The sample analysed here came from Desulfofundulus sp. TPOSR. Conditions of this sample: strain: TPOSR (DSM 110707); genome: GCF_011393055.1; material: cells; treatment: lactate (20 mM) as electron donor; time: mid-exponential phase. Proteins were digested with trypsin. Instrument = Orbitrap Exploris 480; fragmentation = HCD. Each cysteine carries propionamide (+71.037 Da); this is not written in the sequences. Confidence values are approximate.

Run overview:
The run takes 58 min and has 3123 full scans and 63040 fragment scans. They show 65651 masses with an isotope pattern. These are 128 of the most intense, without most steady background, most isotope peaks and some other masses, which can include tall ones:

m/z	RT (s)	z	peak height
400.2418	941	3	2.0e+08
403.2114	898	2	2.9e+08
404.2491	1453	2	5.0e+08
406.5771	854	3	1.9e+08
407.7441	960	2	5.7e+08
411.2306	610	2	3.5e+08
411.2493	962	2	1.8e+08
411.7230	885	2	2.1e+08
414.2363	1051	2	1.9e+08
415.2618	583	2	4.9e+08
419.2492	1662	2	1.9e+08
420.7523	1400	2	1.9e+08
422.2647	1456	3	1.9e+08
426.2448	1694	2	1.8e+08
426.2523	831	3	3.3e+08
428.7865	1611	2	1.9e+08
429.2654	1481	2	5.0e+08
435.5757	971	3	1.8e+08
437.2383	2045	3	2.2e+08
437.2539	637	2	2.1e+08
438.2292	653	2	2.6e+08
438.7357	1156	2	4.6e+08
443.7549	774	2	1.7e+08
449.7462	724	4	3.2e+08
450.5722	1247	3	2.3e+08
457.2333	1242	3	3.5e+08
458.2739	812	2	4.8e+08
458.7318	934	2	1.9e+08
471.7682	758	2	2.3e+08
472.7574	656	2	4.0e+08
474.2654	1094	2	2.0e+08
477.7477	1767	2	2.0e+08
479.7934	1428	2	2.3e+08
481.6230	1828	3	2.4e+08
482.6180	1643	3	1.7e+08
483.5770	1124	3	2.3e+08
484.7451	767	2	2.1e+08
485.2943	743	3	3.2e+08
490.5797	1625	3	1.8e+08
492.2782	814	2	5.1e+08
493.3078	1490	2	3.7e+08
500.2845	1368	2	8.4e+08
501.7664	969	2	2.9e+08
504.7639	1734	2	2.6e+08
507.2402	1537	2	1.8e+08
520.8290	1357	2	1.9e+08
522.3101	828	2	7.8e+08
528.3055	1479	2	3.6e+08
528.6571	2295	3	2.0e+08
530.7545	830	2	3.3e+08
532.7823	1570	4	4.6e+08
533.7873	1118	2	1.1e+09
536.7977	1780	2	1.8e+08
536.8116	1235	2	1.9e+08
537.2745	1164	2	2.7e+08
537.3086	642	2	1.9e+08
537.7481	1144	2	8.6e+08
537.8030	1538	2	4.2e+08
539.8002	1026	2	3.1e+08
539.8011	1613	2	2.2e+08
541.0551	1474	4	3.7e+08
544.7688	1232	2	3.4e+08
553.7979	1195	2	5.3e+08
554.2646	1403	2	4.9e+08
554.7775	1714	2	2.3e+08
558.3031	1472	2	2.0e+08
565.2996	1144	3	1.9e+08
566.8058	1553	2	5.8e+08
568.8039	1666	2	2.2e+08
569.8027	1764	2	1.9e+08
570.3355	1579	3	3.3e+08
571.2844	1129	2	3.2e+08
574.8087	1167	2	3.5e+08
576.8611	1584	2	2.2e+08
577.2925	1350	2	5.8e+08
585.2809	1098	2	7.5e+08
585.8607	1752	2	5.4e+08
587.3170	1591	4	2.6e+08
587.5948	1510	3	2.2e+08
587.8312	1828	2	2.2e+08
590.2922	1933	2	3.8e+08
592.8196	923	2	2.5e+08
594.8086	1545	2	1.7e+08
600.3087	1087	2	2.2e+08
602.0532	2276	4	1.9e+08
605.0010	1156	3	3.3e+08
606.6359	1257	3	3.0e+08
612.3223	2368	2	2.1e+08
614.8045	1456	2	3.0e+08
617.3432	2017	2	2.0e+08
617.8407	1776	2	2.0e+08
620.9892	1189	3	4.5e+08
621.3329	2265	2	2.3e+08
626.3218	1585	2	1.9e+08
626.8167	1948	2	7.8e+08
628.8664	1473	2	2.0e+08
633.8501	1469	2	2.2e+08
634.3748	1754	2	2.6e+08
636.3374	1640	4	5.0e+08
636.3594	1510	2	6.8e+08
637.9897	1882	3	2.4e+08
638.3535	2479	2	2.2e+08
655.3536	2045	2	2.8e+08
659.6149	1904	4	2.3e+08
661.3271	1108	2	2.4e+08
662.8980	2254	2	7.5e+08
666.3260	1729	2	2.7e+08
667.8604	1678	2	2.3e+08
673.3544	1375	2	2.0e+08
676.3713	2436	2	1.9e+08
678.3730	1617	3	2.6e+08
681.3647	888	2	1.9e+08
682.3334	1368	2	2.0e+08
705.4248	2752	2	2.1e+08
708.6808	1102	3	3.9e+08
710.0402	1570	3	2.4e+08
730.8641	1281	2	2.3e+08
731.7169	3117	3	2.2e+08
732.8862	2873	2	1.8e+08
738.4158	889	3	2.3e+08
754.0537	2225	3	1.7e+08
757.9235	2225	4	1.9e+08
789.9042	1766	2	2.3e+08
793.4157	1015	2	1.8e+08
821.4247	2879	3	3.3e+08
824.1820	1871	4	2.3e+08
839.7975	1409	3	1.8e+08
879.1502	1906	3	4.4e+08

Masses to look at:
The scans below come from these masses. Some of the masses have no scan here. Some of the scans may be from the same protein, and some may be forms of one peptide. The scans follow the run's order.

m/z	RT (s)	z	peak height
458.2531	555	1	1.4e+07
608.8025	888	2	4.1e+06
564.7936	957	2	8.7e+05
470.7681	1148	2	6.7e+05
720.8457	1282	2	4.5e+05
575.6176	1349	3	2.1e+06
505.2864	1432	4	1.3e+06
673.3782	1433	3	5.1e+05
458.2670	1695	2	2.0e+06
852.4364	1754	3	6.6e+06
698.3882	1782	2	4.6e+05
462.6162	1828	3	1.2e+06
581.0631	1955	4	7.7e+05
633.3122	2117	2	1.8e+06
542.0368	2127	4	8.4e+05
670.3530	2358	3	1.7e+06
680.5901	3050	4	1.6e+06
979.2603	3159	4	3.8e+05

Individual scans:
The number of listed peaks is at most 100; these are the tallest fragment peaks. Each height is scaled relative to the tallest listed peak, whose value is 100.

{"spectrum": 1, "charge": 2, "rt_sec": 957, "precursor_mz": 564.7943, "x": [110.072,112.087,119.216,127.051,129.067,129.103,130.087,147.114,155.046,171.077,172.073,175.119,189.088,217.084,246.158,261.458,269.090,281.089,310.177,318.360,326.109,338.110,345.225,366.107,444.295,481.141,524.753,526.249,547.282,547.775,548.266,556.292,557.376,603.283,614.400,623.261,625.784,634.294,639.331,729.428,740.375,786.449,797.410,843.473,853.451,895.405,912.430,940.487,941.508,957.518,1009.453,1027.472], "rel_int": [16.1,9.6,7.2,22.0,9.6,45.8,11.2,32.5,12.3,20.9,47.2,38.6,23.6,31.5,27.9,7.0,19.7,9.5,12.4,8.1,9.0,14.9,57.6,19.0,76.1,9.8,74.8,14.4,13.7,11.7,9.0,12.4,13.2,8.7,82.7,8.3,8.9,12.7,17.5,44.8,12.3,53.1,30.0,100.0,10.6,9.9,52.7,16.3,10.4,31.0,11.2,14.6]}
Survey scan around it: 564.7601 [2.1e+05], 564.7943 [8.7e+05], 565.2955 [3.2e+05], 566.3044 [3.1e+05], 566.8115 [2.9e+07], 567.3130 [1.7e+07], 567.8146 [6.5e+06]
Best hit: GNNGGDGLVVAR (confidence 99%)
Labelled peaks: {"112.09": "Imm-R-NH3", "155.05": "b2-NH3", "172.07": "b2", "175.12": "y1", "246.16": "y2", "269.09": "b3-NH3", "326.11": "b4-NH3", "345.23": "y3", "444.30": "y4", "557.38": "y5", "614.40": "y6", "729.43": "y7", "786.45": "y8", "843.47": "y9", "940.49": "y10-NH3", "957.52": "y10"}

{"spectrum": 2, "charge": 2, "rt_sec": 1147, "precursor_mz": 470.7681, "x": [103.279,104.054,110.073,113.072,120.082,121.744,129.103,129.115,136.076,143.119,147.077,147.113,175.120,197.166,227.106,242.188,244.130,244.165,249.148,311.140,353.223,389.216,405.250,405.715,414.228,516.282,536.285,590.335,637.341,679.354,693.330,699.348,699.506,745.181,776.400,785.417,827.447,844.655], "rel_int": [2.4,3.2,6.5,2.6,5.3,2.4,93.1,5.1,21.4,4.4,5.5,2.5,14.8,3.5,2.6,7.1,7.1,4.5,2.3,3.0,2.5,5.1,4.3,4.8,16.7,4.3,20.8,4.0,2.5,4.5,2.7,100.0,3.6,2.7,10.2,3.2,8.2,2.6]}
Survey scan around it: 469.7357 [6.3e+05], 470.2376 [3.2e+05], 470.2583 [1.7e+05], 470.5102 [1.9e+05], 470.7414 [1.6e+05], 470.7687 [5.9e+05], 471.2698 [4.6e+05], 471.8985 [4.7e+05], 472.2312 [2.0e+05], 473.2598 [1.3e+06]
Best hit: LKYFVDR (confidence 99%)
Labelled peaks: {"120.08": "Imm-F", "129.12": "Imm-R", "136.08": "Imm-Y", "175.12": "y1", "242.19": "b2", "311.14": "YF internal", "389.22": "y3", "405.25": "b3", "405.72": "y6-NH3 2+", "414.23": "y6 2+", "536.29": "y4", "699.35": "y5", "827.45": "y6"}

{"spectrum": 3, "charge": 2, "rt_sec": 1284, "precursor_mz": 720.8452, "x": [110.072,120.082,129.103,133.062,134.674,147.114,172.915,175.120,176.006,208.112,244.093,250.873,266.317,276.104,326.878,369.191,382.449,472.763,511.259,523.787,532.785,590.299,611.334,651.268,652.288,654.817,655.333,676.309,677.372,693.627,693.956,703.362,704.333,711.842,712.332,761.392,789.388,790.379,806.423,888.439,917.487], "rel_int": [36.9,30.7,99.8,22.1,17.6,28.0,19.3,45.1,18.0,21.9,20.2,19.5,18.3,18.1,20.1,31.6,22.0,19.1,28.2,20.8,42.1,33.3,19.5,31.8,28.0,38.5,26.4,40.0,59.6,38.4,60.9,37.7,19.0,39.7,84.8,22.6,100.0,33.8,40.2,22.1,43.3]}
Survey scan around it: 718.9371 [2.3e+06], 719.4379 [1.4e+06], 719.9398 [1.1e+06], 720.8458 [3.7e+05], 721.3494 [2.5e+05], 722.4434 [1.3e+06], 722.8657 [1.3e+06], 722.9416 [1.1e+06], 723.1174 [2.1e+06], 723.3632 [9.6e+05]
Best hit: unknown

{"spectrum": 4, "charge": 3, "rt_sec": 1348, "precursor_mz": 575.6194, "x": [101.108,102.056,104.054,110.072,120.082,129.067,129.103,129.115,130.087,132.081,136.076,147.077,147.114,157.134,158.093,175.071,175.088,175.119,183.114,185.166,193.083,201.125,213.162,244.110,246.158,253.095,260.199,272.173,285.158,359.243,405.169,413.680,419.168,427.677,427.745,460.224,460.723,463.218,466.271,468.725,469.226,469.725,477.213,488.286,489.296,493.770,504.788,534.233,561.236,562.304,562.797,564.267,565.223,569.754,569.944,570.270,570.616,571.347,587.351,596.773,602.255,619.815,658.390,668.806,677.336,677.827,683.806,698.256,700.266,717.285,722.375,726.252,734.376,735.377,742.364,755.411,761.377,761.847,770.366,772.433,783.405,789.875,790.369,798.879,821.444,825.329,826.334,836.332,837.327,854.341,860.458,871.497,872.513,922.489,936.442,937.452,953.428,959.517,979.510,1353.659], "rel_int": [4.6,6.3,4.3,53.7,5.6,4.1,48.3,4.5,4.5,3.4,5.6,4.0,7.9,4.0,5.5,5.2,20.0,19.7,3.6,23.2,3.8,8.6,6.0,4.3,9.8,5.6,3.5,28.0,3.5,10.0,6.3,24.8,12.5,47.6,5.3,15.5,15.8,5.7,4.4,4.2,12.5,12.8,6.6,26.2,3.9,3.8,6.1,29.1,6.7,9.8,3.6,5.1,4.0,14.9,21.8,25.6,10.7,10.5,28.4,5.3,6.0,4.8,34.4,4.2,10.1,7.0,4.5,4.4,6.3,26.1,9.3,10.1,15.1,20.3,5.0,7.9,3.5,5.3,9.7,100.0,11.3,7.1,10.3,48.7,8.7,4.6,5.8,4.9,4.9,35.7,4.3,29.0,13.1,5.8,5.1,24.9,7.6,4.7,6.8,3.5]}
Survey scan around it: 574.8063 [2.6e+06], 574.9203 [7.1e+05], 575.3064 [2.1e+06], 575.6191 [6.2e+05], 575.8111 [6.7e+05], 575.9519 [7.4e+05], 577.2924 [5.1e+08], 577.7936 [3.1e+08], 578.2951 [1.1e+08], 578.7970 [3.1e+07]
Best hit: KGWDDDHVNAVELAR (confidence 99%)
Labelled peaks: {"101.11": "a1", "102.06": "Imm-E", "110.07": "Imm-H", "129.12": "Imm-R", "158.09": "y1-NH3", "175.12": "y1", "244.11": "GW internal", "246.16": "y2", "253.10": "DH internal", "285.16": "VNA internal", "359.24": "y3", "419.17": "b7-NH3 2+", "427.68": "b7 2+", "427.75": "y8-NH3 2+", "469.23": "b4-H2O", "477.21": "b8 2+", "488.29": "y4", "504.79": "y9 2+", "534.23": "b9 2+", "561.24": "b10-NH3 2+", "562.30": "y10 2+", "569.75": "b10 2+", "569.94": "precursor-NH3 3+", "587.35": "y5", "602.26": "b5", "619.82": "y11 2+", "658.39": "y6", "668.81": "y12-NH3 2+", "677.34": "y12 2+", "683.81": "b12 2+", "700.27": "b6-NH3", "717.29": "b6", "755.41": "y7-NH3", "761.38": "y13-H2O 2+", "761.85": "y13-NH3 2+", "770.37": "y13 2+", "772.43": "y7", "789.88": "y14-H2O 2+", "790.37": "y14-NH3 2+", "798.88": "y14 2+", "836.33": "b7-H2O", "837.33": "b7-NH3", "854.34": "b7", "871.50": "y8", "953.43": "b8", "1353.66": "y12"}

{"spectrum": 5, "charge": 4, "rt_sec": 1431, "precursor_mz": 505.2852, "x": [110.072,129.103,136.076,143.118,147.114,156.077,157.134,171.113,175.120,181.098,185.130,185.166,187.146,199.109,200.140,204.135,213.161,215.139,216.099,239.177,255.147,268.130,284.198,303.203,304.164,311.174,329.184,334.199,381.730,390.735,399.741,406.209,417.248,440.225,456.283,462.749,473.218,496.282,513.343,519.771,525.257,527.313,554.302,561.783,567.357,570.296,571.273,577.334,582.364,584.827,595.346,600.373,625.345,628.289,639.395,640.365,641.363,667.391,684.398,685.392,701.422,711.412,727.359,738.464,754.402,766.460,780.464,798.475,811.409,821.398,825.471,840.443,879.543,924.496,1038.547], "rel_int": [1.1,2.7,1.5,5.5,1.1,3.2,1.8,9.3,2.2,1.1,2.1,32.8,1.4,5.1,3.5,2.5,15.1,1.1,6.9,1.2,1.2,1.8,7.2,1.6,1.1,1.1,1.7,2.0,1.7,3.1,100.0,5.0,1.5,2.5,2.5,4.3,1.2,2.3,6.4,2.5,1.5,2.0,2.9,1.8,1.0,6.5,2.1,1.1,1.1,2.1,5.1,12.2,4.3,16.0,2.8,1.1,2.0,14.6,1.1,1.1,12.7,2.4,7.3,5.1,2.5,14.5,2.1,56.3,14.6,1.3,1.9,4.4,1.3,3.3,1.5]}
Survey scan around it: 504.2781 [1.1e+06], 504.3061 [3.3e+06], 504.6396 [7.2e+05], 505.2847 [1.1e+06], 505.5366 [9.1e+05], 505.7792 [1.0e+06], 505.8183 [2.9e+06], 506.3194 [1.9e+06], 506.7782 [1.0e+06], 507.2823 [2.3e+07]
Best hit: LARPTGAVITNIGEAHIER (confidence 99%)
Labelled peaks: {"110.07": "Imm-H", "157.13": "a2", "175.12": "y1", "185.13": "b2", "284.20": "AVI internal", "304.16": "y2", "311.17": "ITN-H2O internal", "329.18": "ITN internal", "334.20": "b7 2+", "406.21": "y7 2+", "417.25": "y3", "462.75": "y8 2+", "519.77": "y9 2+", "554.30": "y4", "561.78": "y10-NH3 2+", "570.30": "y10 2+", "625.35": "y5", "639.40": "a7", "667.39": "b7", "738.46": "a8", "766.46": "b8", "811.41": "y7", "879.54": "b9", "924.50": "y8", "1038.55": "y9"}
Another precursor seems to contribute: VLPTSPLVGK (2+), giving y1 147.11, y2 204.14, b2 213.16, y3 303.20, y5 513.34, b6 595.35, y6 600.37, y7 701.42, y8 798.48

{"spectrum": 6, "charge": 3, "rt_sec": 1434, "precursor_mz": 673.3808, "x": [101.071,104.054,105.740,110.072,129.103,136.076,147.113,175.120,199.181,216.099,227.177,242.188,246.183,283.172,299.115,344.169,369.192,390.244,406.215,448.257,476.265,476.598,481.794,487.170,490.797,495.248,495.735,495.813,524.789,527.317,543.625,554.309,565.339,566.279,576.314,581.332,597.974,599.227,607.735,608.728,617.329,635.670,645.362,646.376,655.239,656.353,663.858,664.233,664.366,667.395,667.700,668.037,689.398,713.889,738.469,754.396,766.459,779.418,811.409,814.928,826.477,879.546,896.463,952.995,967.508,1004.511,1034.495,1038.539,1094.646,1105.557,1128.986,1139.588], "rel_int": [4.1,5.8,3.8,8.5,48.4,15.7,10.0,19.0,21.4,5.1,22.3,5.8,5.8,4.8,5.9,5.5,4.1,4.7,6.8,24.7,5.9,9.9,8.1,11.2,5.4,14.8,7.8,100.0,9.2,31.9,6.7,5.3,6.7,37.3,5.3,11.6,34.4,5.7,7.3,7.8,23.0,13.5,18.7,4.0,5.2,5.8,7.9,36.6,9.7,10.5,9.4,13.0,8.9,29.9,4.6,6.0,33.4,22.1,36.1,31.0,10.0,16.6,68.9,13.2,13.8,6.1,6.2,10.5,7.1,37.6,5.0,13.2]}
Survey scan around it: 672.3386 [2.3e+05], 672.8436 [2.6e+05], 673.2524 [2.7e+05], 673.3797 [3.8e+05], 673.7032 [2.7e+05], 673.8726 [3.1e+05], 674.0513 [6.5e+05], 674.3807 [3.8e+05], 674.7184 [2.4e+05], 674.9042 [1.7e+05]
The same neutral mass as scan 5, at another charge and at about the same time. The peaks in common include that scan's b7, b8, b9, y1, y4, y7, y7 2+ and y9.
Best hit: LARPTGAVITNIGEAHIER (confidence 99%)
Labelled peaks: {"110.07": "Imm-H", "175.12": "y1", "369.19": "y6-NH3 2+", "406.22": "y7 2+", "481.79": "b10-H2O 2+", "490.80": "b10 2+", "554.31": "y4", "667.40": "b7", "667.70": "precursor-NH3 3+", "668.04": "precursor-NH3 3+ M+1", "738.47": "a8", "754.40": "y6", "766.46": "b8", "811.41": "y7", "879.55": "b9", "1038.54": "y9", "1094.65": "b11", "1139.59": "y10"}

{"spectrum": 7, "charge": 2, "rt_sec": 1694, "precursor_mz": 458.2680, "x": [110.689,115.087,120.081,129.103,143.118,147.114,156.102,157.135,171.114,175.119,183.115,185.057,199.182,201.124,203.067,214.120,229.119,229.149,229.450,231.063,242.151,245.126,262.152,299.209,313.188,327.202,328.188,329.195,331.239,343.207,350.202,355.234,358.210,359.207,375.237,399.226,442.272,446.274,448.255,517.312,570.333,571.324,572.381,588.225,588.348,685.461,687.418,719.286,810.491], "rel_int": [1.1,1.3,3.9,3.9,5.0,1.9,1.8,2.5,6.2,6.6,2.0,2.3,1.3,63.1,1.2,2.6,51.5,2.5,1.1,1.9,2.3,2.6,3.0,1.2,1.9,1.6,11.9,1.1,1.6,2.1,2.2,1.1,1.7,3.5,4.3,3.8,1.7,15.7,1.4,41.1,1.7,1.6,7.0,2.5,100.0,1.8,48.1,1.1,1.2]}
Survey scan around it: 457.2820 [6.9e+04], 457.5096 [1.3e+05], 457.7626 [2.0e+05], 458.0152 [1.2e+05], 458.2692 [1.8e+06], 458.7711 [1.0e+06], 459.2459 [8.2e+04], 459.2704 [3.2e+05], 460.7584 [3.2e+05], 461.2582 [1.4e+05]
Best hit: DLVAAALSR (confidence 99%)
Labelled peaks: {"143.12": "VA-CO internal", "171.11": "VA internal", "175.12": "y1", "201.12": "a2", "214.12": "AAA internal", "229.12": "b2", "242.15": "VAA internal", "245.13": "y2-NH3", "262.15": "y2", "313.19": "VAAA internal", "327.20": "AAAL internal", "328.19": "b3", "355.23": "LVAA internal", "358.21": "y3-NH3", "375.24": "y3", "399.23": "b4", "446.27": "y4", "517.31": "y5", "570.33": "y6-H2O", "571.32": "y6-NH3", "588.35": "y6", "687.42": "y7"}

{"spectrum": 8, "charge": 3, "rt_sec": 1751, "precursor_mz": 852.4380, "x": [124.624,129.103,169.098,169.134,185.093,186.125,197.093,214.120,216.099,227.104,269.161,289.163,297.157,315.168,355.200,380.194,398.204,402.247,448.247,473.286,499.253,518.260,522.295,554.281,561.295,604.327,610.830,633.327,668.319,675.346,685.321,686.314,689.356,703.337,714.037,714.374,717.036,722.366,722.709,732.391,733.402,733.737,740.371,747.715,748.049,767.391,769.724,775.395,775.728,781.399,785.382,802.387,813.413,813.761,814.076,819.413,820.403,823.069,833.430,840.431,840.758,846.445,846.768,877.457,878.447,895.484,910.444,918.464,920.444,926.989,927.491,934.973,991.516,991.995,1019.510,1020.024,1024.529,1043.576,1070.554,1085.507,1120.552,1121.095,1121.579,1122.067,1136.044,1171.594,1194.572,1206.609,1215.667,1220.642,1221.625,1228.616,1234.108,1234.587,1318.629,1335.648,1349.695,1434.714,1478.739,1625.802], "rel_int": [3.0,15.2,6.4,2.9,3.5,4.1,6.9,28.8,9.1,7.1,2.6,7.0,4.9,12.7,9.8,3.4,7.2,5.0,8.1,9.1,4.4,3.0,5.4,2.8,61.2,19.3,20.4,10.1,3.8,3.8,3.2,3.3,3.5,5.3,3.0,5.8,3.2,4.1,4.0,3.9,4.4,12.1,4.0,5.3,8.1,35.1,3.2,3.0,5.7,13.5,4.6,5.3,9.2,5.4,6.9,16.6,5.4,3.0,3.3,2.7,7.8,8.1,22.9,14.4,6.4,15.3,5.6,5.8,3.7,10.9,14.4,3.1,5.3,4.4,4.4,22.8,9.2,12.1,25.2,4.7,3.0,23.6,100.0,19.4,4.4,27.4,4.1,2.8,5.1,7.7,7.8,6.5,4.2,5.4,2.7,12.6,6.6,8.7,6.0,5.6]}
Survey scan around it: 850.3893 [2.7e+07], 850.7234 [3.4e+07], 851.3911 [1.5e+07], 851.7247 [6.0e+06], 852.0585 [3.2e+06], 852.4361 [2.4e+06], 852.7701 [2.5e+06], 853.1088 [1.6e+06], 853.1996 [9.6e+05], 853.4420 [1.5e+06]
Best hit: not identified

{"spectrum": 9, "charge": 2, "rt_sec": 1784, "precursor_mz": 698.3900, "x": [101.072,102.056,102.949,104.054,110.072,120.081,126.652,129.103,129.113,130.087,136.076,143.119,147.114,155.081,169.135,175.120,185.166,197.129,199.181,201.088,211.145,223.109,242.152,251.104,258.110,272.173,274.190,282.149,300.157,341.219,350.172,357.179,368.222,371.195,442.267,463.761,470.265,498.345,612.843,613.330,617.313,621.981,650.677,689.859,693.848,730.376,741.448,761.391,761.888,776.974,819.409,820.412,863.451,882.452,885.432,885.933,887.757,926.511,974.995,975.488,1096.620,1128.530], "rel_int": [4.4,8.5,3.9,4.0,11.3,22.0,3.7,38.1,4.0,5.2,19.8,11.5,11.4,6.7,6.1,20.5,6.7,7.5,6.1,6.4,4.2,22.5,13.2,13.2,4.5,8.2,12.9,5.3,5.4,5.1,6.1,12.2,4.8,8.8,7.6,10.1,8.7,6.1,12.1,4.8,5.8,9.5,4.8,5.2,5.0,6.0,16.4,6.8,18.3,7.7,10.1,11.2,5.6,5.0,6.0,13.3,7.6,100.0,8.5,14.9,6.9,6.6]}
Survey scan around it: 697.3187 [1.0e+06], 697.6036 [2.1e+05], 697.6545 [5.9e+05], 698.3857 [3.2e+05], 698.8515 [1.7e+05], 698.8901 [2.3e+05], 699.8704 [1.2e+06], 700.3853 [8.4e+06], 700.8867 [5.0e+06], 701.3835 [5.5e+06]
Best hit: EAVGIPVIGNGDVR (confidence 99%)
Labelled peaks: {"102.06": "a1", "129.11": "Imm-R", "175.12": "y1", "201.09": "b2", "274.19": "y2", "282.15": "b3-H2O", "300.16": "b3", "341.22": "AVGI internal", "357.18": "b4", "442.27": "a5", "463.76": "y9 2+", "470.27": "b5", "926.51": "y9", "1096.62": "y11"}

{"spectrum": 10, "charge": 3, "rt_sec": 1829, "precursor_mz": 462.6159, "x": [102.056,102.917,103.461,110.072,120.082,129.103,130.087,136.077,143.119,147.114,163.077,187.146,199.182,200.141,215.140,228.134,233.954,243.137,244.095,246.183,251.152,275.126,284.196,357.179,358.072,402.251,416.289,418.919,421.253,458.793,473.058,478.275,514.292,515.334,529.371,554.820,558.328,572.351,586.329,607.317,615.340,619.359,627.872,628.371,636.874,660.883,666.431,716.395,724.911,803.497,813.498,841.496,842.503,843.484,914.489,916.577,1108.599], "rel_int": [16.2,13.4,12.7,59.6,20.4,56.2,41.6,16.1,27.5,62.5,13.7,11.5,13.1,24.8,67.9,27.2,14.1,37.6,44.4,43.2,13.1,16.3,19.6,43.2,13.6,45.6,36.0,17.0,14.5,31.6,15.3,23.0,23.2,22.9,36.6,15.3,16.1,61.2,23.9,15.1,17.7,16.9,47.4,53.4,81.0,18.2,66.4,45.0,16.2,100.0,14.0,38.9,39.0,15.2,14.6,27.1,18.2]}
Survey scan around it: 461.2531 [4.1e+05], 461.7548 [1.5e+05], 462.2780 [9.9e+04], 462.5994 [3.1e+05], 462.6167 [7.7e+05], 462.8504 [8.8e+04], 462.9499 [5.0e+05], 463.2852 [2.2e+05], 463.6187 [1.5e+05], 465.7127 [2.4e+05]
Best hit: unknown

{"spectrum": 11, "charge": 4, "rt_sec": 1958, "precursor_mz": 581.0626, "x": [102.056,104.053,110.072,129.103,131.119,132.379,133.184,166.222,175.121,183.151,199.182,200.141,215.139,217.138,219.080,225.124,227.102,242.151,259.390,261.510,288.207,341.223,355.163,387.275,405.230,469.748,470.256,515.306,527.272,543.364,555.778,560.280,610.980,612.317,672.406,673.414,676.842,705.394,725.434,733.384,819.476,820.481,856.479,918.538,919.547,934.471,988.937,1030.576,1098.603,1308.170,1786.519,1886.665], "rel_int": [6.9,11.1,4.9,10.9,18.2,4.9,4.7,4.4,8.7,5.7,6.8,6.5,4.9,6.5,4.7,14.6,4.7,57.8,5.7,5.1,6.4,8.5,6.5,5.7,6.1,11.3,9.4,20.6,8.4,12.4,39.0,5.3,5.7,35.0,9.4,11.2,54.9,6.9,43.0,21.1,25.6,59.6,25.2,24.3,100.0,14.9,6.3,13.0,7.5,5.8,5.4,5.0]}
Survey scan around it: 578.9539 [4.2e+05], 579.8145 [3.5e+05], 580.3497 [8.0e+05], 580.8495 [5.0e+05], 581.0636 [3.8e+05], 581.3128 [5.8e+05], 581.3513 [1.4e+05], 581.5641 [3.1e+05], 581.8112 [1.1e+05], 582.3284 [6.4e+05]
Best hit: RIAVLGDMLELGDEAQAAHRR (confidence 90%)
Labelled peaks: {"102.06": "Imm-E", "104.05": "Imm-M", "110.07": "Imm-H", "175.12": "y1", "405.23": "y7 2+", "469.75": "y8 2+", "527.27": "y9 2+", "555.78": "y10 2+", "612.32": "y11 2+", "676.84": "y12 2+", "725.43": "b7", "733.38": "y13 2+", "856.48": "b8", "1098.60": "b10"}
Another precursor seems to contribute: IQVFEGVVIR (2+), giving b2 242.15, y2 288.21, b3 341.22, y3 387.28, y5 543.36, y6 672.41, y7 819.48

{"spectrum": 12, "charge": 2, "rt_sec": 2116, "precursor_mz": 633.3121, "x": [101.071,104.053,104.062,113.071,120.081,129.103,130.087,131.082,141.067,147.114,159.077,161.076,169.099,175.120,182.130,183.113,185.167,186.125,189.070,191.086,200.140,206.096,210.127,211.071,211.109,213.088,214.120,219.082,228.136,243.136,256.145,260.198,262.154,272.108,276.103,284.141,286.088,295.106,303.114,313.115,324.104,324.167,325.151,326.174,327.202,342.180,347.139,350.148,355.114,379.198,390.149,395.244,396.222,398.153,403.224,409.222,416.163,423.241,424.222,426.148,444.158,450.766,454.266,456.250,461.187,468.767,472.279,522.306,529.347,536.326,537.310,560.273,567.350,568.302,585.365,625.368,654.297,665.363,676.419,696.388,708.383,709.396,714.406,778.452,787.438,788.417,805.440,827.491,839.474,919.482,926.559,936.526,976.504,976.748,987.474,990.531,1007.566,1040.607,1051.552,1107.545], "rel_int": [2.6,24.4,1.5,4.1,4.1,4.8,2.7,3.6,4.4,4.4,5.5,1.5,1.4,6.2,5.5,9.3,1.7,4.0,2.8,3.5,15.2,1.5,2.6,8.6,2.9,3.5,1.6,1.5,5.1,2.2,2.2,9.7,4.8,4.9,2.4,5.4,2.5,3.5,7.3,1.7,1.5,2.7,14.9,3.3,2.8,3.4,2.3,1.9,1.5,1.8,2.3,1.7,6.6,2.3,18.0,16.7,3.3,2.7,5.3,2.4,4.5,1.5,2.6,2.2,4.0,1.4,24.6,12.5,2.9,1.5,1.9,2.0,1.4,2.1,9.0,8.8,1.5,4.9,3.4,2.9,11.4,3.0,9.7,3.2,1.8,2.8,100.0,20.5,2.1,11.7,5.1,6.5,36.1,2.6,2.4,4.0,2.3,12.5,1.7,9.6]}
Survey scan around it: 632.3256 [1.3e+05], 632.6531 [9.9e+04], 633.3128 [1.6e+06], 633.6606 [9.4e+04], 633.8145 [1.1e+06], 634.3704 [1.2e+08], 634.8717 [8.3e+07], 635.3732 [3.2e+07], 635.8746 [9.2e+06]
Best hit: ASMGNPWIFSR (confidence 99%)
Labelled peaks: {"104.05": "Imm-M", "120.08": "Imm-F", "131.08": "a2", "141.07": "b2-H2O", "159.08": "b2", "161.08": "MG-CO internal", "175.12": "y1", "189.07": "MG internal", "191.09": "SM-CO internal", "219.08": "SM internal", "256.15": "PW-CO internal", "262.15": "y2", "272.11": "b3-H2O", "276.10": "SMG internal", "284.14": "PW internal", "303.11": "MGN internal", "347.14": "b4", "390.15": "SMGN internal", "403.22": "y6 2+", "409.22": "y3", "444.16": "b5-NH3", "461.19": "b5", "522.31": "y4", "708.38": "y5", "788.42": "y6-NH3", "805.44": "y6", "919.48": "y7", "976.50": "y8", "1107.55": "y9"}

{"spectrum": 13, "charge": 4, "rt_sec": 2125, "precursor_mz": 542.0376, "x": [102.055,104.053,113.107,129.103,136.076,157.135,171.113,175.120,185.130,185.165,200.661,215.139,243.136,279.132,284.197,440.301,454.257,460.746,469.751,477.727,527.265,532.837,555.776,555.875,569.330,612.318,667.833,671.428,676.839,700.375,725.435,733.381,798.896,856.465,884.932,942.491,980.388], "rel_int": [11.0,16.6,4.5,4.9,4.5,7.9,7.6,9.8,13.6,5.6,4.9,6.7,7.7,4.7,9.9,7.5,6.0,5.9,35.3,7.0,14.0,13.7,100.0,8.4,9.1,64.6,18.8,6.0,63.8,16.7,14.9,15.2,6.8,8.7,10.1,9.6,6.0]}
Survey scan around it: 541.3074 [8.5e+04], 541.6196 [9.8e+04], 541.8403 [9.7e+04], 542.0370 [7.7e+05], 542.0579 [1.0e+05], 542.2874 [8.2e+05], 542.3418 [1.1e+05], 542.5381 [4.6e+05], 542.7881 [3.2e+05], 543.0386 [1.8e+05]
Relative to scan 11, the neutral mass is about 156.10 Da lighter. Recurring here: that scan's y1, y8 2+, y9 2+, y10 2+, y11 2+, y12 2+ and y13 2+. Moved by the same mass: scan 11's b7 to 569.33 (b6 here), b8 to 700.38 (b7 here), b10 to 942.49 (b9 here).
Best hit: IAVLGDMLELGDEAQAAHRR (confidence 99%)
Labelled peaks: {"102.06": "Imm-E", "104.05": "Imm-M", "157.14": "a2", "171.11": "AV internal", "175.12": "y1", "185.13": "b2", "215.14": "LE-CO internal", "243.14": "LE internal", "284.20": "b3", "460.75": "y8-H2O 2+", "469.75": "y8 2+", "527.27": "y9 2+", "555.78": "y10 2+", "569.33": "b6", "612.32": "y11 2+", "667.83": "y12-H2O 2+", "676.84": "y12 2+", "700.38": "b7", "733.38": "y13 2+", "798.90": "y14 2+", "884.93": "y16 2+", "942.49": "b9"}

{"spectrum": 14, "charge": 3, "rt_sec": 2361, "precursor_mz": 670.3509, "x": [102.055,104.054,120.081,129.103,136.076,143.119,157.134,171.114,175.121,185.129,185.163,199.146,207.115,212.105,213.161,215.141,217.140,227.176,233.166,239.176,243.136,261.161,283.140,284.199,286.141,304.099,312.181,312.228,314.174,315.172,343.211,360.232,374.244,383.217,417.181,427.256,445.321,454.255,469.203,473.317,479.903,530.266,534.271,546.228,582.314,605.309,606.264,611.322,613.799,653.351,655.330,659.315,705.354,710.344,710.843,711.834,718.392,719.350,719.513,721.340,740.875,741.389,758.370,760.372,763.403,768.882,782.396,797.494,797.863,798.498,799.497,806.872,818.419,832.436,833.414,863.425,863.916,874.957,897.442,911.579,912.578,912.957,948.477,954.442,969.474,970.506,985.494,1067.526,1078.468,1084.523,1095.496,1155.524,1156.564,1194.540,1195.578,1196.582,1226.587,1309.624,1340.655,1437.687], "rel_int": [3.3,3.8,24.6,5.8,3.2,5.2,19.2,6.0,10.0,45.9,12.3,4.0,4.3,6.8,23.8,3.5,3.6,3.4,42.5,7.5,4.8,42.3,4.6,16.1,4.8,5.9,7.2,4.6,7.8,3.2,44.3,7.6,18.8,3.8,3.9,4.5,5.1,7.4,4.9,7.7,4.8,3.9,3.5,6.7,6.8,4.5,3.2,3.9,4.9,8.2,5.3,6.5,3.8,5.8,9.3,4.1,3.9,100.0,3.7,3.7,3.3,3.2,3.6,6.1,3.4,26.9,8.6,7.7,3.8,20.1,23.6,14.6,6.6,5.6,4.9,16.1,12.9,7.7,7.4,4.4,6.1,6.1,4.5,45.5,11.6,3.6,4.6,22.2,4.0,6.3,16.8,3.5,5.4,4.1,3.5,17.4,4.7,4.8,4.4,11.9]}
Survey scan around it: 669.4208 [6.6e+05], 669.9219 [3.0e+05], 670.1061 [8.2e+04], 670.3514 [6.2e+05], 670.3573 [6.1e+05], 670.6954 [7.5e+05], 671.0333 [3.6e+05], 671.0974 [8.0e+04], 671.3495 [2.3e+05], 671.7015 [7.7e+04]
Relative to scan 13, this peptide measures about 156.09 Da lighter. Shared peaks include that scan's b2, b3 and y1. Shifted by that mass, divided by the ion's charge: scan 13's y11 2+ to 534.27 (y10 2+ here), y13 2+ to 655.33 (y12 2+ here), y16 2+ to 806.87 (y15 2+ here).
Best hit: IAVLGDMLELGDEAQAAHR (confidence 90%)
Labelled peaks: {"102.06": "Imm-E", "104.05": "Imm-M", "157.13": "a2", "175.12": "y1", "185.13": "b2", "284.20": "b3", "286.14": "LGD internal", "304.10": "GDM internal", "312.18": "y2", "383.22": "y3", "417.18": "LGDM internal", "454.26": "y4", "469.20": "y9-NH3 2+", "534.27": "y10 2+", "582.31": "y5", "653.35": "y6", "655.33": "y12 2+", "782.40": "y7", "797.86": "y15-H2O 2+", "806.87": "y15 2+", "863.43": "y16 2+", "912.96": "y17 2+", "948.48": "y18 2+", "954.44": "y9", "1067.53": "y10", "1196.58": "y11"}

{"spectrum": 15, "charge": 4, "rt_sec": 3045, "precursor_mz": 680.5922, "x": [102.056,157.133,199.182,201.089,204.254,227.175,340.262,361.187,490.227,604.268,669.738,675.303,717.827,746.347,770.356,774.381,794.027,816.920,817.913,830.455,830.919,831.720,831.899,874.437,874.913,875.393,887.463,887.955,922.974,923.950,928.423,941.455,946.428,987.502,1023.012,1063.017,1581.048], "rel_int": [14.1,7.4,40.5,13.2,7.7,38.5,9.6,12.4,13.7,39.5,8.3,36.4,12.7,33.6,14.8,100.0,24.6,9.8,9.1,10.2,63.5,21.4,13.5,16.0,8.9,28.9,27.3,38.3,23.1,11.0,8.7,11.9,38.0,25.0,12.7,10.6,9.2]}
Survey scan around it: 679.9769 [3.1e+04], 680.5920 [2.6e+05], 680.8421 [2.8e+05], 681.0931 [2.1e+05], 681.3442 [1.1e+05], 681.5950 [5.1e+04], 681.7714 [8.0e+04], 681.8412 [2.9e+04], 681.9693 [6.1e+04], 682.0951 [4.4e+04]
Best hit: not identified

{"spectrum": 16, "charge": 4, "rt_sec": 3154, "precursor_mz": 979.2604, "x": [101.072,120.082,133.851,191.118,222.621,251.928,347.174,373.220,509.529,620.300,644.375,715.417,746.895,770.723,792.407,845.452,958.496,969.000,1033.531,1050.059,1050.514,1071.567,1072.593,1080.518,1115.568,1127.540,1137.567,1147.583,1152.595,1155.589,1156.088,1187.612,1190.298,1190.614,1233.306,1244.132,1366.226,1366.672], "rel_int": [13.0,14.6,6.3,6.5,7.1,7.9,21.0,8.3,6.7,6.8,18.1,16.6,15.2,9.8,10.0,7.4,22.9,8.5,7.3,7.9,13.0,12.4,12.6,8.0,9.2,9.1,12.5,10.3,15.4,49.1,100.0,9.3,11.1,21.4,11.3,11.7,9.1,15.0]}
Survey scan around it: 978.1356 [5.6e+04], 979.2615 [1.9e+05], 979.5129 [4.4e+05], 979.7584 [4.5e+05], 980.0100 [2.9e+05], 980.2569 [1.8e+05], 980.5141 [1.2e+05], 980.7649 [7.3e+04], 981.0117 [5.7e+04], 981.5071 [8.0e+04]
Best hit: unidentified

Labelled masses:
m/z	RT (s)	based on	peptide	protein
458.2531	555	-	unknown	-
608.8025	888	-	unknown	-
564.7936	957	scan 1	GNNGGDGLVVAR	nnrD
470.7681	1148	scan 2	LKYFVDR	Tetraprenyl-beta-curcumene synthase (A0A1M6G5P4)
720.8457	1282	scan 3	unknown	-
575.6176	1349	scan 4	KGWDDDHVNAVELAR	tRNA-dihydrouridine synthase (A0A1M6JXB2)
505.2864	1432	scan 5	LARPTGAVITNIGEAHIER	murF
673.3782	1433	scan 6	LARPTGAVITNIGEAHIER	murF
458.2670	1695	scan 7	DLVAAALSR	murF
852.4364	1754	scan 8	unknown	-
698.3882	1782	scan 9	EAVGIPVIGNGDVR	tRNA-dihydrouridine synthase (A0A1M6JXB2)
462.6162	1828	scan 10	unknown	-
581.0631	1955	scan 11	RIAVLGDMLELGDEAQAAHRR	murF
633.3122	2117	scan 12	ASMGNPWIFSR	tRNA-dihydrouridine synthase (A0A1M6JXB2)
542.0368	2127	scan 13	IAVLGDMLELGDEAQAAHRR	murF
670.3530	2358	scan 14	IAVLGDMLELGDEAQAAHR	murF
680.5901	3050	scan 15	unknown	-
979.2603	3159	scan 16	unknown	-

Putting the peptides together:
- Scans 4, 9 and 12: 3 peptides of tRNA-dihydrouridine synthase (SAMN02745219_02725, A0A1M6JXB2, Desulfofundulus thermosubterraneus). These scans cover residues 146-160, 195-208 and 230-240 of its 326 residues.
- Scans 5, 6, 7, 11, 13 and 14: 5 peptides of UDP-N-acetylmuramoyl-tripeptide--D-alanyl-D-alanine ligase (murF, A0A1M6CD42, Desulfofundulus thermosubterraneus). These scans cover residues 121-129, 178-196 and 359-379 of its 456 residues.